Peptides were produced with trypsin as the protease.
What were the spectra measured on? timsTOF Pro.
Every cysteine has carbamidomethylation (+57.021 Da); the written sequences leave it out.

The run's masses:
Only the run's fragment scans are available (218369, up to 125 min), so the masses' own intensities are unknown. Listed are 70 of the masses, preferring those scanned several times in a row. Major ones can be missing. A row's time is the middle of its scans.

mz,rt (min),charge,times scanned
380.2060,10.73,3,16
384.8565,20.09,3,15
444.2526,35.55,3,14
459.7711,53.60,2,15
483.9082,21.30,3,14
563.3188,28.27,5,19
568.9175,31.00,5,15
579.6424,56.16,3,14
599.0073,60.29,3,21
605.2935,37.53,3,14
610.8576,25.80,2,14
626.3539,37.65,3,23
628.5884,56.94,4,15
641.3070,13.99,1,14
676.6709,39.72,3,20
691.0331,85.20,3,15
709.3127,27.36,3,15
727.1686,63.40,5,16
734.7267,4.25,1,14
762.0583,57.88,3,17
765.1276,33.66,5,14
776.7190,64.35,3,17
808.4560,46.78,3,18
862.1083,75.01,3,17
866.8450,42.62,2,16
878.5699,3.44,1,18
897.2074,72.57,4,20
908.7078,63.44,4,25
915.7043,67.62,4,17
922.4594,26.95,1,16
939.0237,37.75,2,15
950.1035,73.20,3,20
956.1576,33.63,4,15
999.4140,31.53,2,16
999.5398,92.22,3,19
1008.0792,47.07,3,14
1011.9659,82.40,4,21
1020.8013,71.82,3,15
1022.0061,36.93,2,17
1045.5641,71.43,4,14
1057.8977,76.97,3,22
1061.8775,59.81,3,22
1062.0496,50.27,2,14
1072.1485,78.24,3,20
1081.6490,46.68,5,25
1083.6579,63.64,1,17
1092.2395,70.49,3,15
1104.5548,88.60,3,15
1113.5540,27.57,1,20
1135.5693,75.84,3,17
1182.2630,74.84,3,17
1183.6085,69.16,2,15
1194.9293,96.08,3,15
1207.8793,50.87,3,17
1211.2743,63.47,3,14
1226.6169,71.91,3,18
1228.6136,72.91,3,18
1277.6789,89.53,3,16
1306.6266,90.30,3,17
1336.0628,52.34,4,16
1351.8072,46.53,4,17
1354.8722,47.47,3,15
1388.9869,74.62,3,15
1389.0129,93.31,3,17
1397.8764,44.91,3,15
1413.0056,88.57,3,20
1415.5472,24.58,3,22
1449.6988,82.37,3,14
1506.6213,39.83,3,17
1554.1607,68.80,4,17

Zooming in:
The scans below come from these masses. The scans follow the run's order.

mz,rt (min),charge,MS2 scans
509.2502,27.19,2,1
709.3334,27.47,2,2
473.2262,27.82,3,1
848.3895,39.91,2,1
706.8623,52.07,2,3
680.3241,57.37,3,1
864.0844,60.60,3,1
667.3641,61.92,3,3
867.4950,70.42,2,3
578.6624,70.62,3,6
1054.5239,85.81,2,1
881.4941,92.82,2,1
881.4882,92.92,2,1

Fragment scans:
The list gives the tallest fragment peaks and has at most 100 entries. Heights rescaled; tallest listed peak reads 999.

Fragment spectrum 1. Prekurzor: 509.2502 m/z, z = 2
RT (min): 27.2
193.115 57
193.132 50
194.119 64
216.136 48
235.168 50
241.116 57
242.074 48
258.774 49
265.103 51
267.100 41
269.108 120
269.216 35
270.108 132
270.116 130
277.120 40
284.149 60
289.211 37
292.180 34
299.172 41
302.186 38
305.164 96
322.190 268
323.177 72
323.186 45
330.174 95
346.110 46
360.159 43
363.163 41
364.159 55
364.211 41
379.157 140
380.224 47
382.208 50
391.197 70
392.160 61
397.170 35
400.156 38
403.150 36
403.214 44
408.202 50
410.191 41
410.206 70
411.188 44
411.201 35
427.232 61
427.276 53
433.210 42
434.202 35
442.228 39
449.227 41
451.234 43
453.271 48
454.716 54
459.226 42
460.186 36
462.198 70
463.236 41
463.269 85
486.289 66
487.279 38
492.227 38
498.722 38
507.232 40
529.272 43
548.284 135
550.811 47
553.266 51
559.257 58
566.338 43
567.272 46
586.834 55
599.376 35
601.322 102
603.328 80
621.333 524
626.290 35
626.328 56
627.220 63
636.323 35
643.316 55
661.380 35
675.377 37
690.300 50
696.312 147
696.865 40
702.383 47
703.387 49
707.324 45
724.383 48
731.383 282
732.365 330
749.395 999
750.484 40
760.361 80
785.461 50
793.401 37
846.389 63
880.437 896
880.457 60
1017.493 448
Peak annotations: nothing assigned
Shortlist: unidentified

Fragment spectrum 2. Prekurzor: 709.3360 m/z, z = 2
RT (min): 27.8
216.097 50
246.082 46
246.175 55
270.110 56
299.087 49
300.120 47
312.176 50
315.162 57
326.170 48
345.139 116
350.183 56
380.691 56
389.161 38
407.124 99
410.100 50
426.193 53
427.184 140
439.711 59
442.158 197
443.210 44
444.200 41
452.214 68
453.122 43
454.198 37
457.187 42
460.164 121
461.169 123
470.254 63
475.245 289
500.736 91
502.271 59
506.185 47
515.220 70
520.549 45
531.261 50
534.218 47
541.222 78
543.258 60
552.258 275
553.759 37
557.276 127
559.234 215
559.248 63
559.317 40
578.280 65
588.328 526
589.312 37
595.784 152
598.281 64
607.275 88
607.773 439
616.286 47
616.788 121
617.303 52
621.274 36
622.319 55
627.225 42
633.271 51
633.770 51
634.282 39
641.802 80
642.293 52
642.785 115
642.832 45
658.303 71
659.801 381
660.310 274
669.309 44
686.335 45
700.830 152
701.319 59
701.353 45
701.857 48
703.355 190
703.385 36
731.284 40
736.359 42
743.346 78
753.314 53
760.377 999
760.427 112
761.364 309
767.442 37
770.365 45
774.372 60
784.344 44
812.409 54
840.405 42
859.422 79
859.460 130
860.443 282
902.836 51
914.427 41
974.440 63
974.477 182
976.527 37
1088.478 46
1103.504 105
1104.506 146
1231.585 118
Peak annotations:
- 216.097: SQ internal
- 312.176: y2
- 315.162: b3
- 345.139: SQE internal
- 380.691: y6++
- 426.193: b4-H2O
- 427.184: b4-NH3
- 444.200: b4
- 460.164: SQED internal
- 475.245: y3
- 541.222: b5-H2O
- 543.258: y9-H2O++
- 552.258: y9++
- 559.234: b5
- 588.328: y4
- 607.275: y10-H2O++
- 607.773: y10-NH3++
- 616.286: y10++
- 658.303: b6
- 659.801: y11++
- 686.335: y5-NH3
- 700.830: precursor-NH3++
- 703.355: y5
- 743.346: y6-NH3
- 760.377: y6
- 974.477: y8
- 1088.478: b10-H2O
- 1103.504: y9
- 1231.585: y10
Shortlist:
1. VSQEDVGDLYHR 99%

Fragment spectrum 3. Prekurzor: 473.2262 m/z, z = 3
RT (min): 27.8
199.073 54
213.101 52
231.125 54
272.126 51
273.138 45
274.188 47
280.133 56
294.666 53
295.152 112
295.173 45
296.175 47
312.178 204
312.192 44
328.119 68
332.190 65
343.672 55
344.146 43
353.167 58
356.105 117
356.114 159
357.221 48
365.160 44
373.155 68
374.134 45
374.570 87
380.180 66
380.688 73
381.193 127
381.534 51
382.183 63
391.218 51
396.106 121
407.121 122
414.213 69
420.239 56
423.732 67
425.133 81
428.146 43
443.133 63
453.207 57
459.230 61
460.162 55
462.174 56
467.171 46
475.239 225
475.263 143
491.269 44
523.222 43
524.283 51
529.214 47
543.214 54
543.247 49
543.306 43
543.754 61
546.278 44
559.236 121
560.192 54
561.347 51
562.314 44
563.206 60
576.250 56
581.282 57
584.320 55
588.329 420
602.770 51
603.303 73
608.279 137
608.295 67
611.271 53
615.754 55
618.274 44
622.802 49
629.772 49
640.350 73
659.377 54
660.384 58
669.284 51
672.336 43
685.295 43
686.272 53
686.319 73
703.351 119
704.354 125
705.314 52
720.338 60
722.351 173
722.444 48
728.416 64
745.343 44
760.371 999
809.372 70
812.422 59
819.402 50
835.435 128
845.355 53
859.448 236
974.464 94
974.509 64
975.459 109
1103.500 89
The same neutral mass as scan 2, at another charge and at about the same time. Shared peaks include that scan's y2, y3, y4, y5, y6, y6++, y8 and y9.
Peak annotations:
- 272.126: DVG internal
- 294.666: y4++
- 295.152: y2-NH3
- 312.178: y2
- 343.672: y5-NH3++
- 344.146: EDV internal
- 380.688: y6++
- 414.213: LYH internal
- 475.239: y3
- 543.247: y9-H2O++
- 543.754: y9-NH3++
- 559.236: b5
- 588.329: y4
- 686.319: y5-NH3
- 703.351: y5
- 760.371: y6
- 859.448: y7
- 974.464: y8
- 975.459: y8 iso1
- 1103.500: y9
Shortlist:
1. VSQEDVGDLYHR 99%

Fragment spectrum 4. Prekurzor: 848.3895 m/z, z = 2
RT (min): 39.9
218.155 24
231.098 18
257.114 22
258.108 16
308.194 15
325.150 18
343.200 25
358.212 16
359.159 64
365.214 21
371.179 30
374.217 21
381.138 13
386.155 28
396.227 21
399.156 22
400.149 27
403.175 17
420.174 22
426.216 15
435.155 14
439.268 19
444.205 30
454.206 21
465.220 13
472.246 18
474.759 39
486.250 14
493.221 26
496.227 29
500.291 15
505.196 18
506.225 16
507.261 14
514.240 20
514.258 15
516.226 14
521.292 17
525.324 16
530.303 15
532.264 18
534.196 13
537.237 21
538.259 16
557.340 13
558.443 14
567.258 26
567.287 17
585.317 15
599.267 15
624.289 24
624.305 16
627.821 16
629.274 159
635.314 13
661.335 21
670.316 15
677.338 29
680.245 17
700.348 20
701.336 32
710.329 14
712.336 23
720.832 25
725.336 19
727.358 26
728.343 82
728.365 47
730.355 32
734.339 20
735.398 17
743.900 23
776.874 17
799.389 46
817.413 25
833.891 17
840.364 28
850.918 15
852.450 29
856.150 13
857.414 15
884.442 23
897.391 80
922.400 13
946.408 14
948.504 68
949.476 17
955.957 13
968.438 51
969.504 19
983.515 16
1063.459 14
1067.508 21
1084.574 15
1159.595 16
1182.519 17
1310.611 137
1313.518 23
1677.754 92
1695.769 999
Peak annotations:
- 257.114: b2
- 365.214: y3
- 386.155: b3
- 514.258: b4
- 624.305: y6
- 629.274: b5
- 700.348: a6
- 710.329: b6-H2O
- 725.336: y7
- 728.343: b6
- 776.874: y15++
- 799.389: b7
- 840.364: y8
- 897.391: y9
- 968.438: y10
- 1067.508: y11
- 1182.519: y12
- 1310.611: y13
- 1695.769: precursor
Shortlist:
1. (fo)-DLEKDVAGDTSGDFAK 85%

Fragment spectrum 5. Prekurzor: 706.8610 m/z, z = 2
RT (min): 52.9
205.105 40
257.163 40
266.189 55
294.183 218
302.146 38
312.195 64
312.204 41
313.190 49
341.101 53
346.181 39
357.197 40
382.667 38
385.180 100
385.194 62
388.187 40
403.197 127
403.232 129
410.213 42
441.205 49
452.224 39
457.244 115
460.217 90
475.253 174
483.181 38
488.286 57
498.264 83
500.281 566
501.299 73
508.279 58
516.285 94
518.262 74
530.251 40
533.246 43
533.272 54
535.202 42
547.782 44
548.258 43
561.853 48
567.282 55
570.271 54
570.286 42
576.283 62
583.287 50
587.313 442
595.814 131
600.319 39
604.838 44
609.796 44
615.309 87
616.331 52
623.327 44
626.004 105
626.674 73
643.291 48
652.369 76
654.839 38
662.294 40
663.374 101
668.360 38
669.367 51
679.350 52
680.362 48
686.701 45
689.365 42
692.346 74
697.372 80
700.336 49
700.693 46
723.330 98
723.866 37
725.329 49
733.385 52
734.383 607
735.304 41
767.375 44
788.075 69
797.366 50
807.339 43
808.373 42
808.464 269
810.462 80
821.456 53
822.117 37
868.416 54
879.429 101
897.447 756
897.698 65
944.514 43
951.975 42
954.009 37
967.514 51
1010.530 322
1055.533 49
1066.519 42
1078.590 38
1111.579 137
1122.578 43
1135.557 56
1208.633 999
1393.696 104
Peak annotations: nothing assigned
Shortlist: unassigned

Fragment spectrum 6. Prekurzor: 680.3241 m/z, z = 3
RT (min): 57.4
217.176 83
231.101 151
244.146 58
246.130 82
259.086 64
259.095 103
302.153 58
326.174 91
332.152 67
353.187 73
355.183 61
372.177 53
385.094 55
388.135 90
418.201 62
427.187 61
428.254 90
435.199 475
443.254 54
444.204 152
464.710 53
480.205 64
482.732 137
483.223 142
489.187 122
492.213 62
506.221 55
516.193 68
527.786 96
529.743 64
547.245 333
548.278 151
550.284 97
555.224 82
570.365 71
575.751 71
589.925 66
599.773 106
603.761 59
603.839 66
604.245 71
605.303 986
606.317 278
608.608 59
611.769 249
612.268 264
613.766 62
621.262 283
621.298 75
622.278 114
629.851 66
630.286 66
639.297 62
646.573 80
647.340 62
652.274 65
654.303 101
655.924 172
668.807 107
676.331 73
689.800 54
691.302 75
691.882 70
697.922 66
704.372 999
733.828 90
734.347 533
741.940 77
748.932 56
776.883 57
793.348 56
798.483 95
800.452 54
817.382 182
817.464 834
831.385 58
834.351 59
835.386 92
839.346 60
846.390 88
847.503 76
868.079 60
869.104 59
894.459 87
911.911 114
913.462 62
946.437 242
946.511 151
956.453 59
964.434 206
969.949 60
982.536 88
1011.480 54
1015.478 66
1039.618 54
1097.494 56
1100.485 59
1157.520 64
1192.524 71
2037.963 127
Peak annotations:
- 302.153: GLM internal
- 372.177: EEL internal
- 388.135: EEE internal
- 418.201: b7++
- 435.199: y3
- 547.245: b9++
- 548.278: y4
- 604.245: b5-NH3
- 605.303: y5
- 611.769: b10++
- 612.268: b10++ iso1
- 621.262: b5
- 704.372: y6
- 734.347: b6
- 817.382: b7-H2O
- 817.464: y7
- 835.386: b7
- 946.437: b8-H2O
- 946.511: y8
- 964.434: b8
Shortlist:
1. FRSN(deam)DITEEELVGLMER 90%

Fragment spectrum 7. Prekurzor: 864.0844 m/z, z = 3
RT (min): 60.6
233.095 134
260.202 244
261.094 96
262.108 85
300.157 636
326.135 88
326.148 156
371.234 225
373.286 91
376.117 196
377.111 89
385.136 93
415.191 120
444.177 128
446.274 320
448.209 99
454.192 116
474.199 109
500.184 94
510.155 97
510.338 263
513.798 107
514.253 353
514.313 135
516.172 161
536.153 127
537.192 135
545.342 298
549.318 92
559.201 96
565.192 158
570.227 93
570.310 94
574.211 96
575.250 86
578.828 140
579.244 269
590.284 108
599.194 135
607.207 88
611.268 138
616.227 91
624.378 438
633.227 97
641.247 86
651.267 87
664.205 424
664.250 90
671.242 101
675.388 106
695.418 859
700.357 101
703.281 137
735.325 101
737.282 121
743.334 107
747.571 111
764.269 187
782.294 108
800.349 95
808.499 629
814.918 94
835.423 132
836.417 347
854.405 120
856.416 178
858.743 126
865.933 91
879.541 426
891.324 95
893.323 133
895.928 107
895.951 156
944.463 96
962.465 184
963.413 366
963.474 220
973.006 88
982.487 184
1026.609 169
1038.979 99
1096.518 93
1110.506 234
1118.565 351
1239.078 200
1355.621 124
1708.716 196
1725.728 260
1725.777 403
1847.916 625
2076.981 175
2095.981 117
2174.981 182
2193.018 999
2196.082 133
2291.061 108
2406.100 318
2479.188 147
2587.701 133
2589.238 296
Peak annotations:
- 300.157: b3
- 373.286: y3
- 510.338: y4
- 514.253: b5
- 624.378: y5
- 695.418: y6
- 808.499: y7
- 879.541: y8
- 1026.609: y9
- 1096.518: y19++
- 1239.078: y22++
- 2174.981: y19-NH3
- 2406.100: y21
Shortlist:
1. LADVDKDGYLDDDEFALANHLIK 99%

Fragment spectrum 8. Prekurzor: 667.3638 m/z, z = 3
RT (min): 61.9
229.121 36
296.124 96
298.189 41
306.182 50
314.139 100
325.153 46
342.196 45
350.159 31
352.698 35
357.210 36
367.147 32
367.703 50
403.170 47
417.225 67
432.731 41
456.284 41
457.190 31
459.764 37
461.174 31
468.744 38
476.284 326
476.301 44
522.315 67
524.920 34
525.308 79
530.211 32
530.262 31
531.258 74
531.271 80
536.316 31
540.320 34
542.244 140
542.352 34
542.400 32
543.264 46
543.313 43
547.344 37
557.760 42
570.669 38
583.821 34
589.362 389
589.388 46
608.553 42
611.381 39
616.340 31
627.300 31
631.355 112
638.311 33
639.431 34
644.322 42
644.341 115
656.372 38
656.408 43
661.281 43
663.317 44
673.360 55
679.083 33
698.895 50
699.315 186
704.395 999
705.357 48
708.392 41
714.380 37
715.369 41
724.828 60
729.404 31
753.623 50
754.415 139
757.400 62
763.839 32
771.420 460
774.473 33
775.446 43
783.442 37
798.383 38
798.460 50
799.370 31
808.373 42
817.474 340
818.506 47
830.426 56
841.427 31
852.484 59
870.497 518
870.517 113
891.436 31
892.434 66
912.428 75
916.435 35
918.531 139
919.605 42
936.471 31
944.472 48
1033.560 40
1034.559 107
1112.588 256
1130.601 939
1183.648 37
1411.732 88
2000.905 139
Peak annotations: nothing assigned
Shortlist: unassigned

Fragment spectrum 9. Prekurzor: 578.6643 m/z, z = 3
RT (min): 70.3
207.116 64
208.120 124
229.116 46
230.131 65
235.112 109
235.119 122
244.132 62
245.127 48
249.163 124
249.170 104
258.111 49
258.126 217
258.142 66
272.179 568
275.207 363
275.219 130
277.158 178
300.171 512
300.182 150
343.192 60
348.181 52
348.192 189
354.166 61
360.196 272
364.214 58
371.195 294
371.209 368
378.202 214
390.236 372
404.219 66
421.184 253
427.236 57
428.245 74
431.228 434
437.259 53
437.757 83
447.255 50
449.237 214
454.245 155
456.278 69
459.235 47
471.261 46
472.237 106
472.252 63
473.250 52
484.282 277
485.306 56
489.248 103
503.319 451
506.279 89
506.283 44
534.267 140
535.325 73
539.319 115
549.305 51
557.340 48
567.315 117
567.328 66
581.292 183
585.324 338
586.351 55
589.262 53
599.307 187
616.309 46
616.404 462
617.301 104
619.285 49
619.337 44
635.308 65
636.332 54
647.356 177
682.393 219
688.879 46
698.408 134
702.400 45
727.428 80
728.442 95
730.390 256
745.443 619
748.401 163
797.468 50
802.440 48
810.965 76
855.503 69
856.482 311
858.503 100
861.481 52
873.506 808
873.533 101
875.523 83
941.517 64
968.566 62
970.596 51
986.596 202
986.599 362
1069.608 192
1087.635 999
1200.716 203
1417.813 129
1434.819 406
Peak annotations:
- 272.179: a2
- 300.171: b2
- 348.192: AYL internal
- 371.209: b3
- 378.202: YLT internal
- 390.236: y3
- 421.184: WAY internal
- 428.245: y7-H2O++
- 437.259: y7++
- 449.237: AYLT internal
- 456.278: LTIQ internal
- 472.237: TIQE internal
- 503.319: y4
- 534.267: b4
- 535.325: y9-H2O++
- 616.404: y5
- 647.356: b5
- 682.393: y11++
- 727.428: y6-H2O
- 728.442: y6-NH3
- 730.390: b6-H2O
- 745.443: y6
- 748.401: b6
- 802.440: y13-NH3++
- 810.965: y13++
- 855.503: y7-H2O
- 856.482: y7-NH3
- 861.481: b7
- 873.506: y7
- 968.566: y8-H2O
- 986.599: y8
- 1069.608: y9-H2O
- 1087.635: y9
- 1200.716: y10
- 1417.813: y12-NH3
- 1434.819: y12
Shortlist:
1. LWAYLTIQELLSKR 99%

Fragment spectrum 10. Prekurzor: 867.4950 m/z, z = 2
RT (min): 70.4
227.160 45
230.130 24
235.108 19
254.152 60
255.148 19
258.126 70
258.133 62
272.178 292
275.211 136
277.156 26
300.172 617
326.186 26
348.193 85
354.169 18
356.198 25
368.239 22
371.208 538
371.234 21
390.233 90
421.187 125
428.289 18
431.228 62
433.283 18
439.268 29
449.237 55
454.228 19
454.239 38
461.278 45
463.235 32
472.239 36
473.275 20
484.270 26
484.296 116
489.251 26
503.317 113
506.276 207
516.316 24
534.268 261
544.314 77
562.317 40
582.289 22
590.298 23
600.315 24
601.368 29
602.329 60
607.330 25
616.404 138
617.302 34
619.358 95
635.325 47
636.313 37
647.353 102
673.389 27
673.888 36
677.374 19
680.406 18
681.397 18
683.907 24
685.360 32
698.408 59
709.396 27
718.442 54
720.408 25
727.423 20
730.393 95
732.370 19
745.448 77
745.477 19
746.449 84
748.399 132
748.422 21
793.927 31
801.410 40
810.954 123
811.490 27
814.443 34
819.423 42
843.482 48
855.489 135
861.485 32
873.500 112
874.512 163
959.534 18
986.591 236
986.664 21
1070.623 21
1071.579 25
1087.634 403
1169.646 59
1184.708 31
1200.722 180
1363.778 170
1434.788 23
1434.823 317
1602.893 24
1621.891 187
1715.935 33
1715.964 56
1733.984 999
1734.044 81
Same neutral mass as scan 9, at another charge and at about the same time. Shared peaks include scan 9's y5, y6, y7, y8, y9, y10, y12 and y13++.
Peak annotations:
- 235.108: AY internal
- 272.178: a2
- 300.172: b2
- 371.208: b3
- 421.187: WAY internal
- 449.237: AYLT internal
- 472.239: TIQE internal
- 506.276: a4
- 534.268: b4
- 544.314: y9++
- 616.404: y5
- 619.358: a5
- 647.353: b5
- 673.389: y11-H2O++
- 673.888: y11-NH3++
- 709.396: y12-NH3++
- 720.408: a6
- 730.393: b6-H2O
- 745.448: y6
- 748.399: b6
- 810.954: y13++
- 843.482: b7-H2O
- 855.489: y7-H2O
- 861.485: b7
- 873.500: y7
- 986.591: y8
- 1070.623: y9-NH3
- 1087.634: y9
- 1200.722: y10
- 1363.778: y11
- 1434.823: y12
- 1602.893: y13-H2O
- 1733.984: precursor
Shortlist:
1. LWAYLTIQELLSKR 99%

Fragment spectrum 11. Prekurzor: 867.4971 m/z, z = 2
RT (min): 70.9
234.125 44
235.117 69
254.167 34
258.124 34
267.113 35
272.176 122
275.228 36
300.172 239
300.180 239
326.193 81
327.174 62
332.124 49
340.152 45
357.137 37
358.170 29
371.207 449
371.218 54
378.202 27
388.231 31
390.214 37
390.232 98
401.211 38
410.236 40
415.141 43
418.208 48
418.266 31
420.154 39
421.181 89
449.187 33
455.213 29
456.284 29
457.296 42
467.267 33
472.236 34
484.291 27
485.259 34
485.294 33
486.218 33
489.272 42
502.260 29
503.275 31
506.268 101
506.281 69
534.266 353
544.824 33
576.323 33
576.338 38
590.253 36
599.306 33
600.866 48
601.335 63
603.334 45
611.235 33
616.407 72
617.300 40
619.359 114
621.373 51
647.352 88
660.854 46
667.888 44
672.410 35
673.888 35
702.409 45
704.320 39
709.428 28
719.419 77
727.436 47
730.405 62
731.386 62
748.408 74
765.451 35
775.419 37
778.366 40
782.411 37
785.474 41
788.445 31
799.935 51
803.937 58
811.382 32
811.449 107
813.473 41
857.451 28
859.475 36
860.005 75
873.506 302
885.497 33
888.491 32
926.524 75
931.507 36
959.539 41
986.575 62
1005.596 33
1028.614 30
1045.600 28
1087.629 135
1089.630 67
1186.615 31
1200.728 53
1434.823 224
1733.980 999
The same precursor as scan 10 and at about the same time. Recurring here: that scan's b5, b6, y5, y7, y8, y9, y10 and y12.
Peak annotations:
- 272.176: a2
- 300.172: b2
- 371.207: b3
- 378.202: YLT internal
- 472.236: TIQE internal
- 485.294: y8-NH3++
- 534.266: b4
- 600.866: y10++
- 616.407: y5
- 619.359: a5
- 647.352: b5
- 673.888: y11-NH3++
- 727.436: y6-H2O
- 748.408: b6
- 873.506: y7
- 986.575: y8
- 1087.629: y9
- 1200.728: y10
- 1434.823: y12
- 1733.980: precursor
Shortlist:
1. LWAYLTIQELLSKR 99%

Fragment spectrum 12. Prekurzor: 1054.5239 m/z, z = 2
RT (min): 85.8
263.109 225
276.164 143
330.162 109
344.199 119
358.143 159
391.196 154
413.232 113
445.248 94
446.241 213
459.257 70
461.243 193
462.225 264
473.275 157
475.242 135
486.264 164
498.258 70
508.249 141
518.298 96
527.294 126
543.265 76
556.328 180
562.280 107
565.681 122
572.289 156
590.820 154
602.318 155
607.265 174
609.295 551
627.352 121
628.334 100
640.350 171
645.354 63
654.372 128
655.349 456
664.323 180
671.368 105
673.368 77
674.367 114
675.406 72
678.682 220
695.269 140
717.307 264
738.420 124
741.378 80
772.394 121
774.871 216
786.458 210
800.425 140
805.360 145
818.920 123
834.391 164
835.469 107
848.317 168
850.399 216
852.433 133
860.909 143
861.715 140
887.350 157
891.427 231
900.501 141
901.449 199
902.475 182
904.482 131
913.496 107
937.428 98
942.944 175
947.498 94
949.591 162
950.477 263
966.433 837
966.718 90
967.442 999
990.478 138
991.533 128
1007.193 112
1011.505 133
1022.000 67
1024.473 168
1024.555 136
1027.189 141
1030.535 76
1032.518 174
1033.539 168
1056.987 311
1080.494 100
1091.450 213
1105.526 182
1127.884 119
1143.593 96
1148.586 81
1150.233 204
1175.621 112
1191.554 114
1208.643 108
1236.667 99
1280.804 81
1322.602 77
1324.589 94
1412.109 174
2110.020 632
Peak annotations:
- 276.164: y2
- 344.199: b3
- 391.196: y3
- 462.225: y4
- 609.295: y5
- 655.349: b6-H2O
- 673.368: b6
- 786.458: b7
- 966.433: y8
- 967.442: y8 iso1
- 1011.505: b9-H2O
- 1322.602: y11
Shortlist:
1. MVIESLLDQIPEMFADTR 90%

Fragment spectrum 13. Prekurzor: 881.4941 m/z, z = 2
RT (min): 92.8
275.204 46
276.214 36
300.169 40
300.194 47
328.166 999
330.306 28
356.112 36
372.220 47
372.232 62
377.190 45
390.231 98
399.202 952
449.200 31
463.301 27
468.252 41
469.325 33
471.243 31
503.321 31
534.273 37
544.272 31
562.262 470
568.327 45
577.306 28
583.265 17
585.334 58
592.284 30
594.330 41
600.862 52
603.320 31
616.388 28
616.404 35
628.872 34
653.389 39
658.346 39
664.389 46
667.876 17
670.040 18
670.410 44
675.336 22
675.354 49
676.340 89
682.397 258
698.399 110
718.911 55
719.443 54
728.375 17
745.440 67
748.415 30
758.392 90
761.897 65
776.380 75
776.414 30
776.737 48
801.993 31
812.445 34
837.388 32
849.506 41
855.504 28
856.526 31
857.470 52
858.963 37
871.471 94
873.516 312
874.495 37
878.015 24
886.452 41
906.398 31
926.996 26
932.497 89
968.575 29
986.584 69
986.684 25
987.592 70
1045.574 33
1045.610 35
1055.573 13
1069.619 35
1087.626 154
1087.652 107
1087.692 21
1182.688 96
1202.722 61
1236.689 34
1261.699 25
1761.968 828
Compared with scan 11, this peptide measures about 27.99 Da heavier. Shared peaks include that scan's y5, y7, y8, y9 and y10++. Shifted by that mass: scan 11's b2 to 328.166, b3 to 399.202, b4 to 562.262, b5 to 675.354.
Peak annotations:
- 300.169: a2
- 328.166: b2
- 372.232: y3-H2O
- 399.202: b3
- 503.321: y4
- 562.262: b4
- 600.862: y10++
- 616.404: y5
- 675.354: b5
- 682.397: y11++
- 758.392: b6-H2O
- 855.504: y7-H2O
- 871.471: b7-H2O
- 873.516: y7
- 968.575: y8-H2O
- 986.584: y8
- 987.592: y8 iso1
- 1069.619: y9-H2O
- 1087.652: y9
Shortlist:
1. (fo)-LWAYLTIQELLSKR 90%

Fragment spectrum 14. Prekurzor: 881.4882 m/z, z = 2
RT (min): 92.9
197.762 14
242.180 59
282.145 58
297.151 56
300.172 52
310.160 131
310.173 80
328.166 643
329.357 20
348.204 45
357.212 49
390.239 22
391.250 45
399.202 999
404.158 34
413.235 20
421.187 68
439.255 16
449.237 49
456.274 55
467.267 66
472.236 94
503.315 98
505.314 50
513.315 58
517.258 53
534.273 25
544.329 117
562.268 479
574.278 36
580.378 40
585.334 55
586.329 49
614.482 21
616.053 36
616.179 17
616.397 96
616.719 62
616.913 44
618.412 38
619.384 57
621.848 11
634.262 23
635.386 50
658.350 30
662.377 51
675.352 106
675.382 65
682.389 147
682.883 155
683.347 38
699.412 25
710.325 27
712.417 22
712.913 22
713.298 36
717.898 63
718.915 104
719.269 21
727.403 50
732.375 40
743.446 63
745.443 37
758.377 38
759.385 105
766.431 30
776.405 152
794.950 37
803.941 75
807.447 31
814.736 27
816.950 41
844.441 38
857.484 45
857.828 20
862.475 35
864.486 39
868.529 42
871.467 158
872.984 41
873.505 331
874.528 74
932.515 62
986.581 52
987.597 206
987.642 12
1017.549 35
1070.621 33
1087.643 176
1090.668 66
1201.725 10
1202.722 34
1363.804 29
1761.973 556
The same precursor as scan 13 and at about the same time. The peaks in common include that scan's b2, b3, b4, b5, y7, y8, y9 and y11++.
Peak annotations:
- 300.172: a2
- 310.160: b2-H2O
- 328.166: b2
- 390.239: y3
- 399.202: b3
- 421.187: WAY internal
- 449.237: AYLT internal
- 534.273: a4
- 544.329: y9++
- 562.268: b4
- 675.352: b5
- 682.389: y11++
- 745.443: y6
- 758.377: b6-H2O
- 776.405: b6
- 871.467: b7-H2O
- 872.984: precursor-NH3++
- 873.505: y7
- 986.581: y8
- 1017.549: b8
- 1070.621: y9-NH3
- 1087.643: y9
- 1363.804: y11
Shortlist:
1. (fo)-LWAYLTIQELLSKR 90%

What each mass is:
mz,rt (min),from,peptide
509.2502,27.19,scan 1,unknown
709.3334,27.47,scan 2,VSQEDVGDLYHR
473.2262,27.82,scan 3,VSQEDVGDLYHR
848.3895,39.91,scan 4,(fo)-DLEKDVAGDTSGDFAK
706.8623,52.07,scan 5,unknown
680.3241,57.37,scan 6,FRSN(deam)DITEEELVGLMER
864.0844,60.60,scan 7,LADVDKDGYLDDDEFALANHLIK
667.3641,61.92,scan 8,unknown
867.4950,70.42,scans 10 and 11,LWAYLTIQELLSKR
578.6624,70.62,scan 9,LWAYLTIQELLSKR
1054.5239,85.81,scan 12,MVIESLLDQIPEMFADTR
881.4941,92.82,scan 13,(fo)-LWAYLTIQELLSKR
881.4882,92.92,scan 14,(fo)-LWAYLTIQELLSKR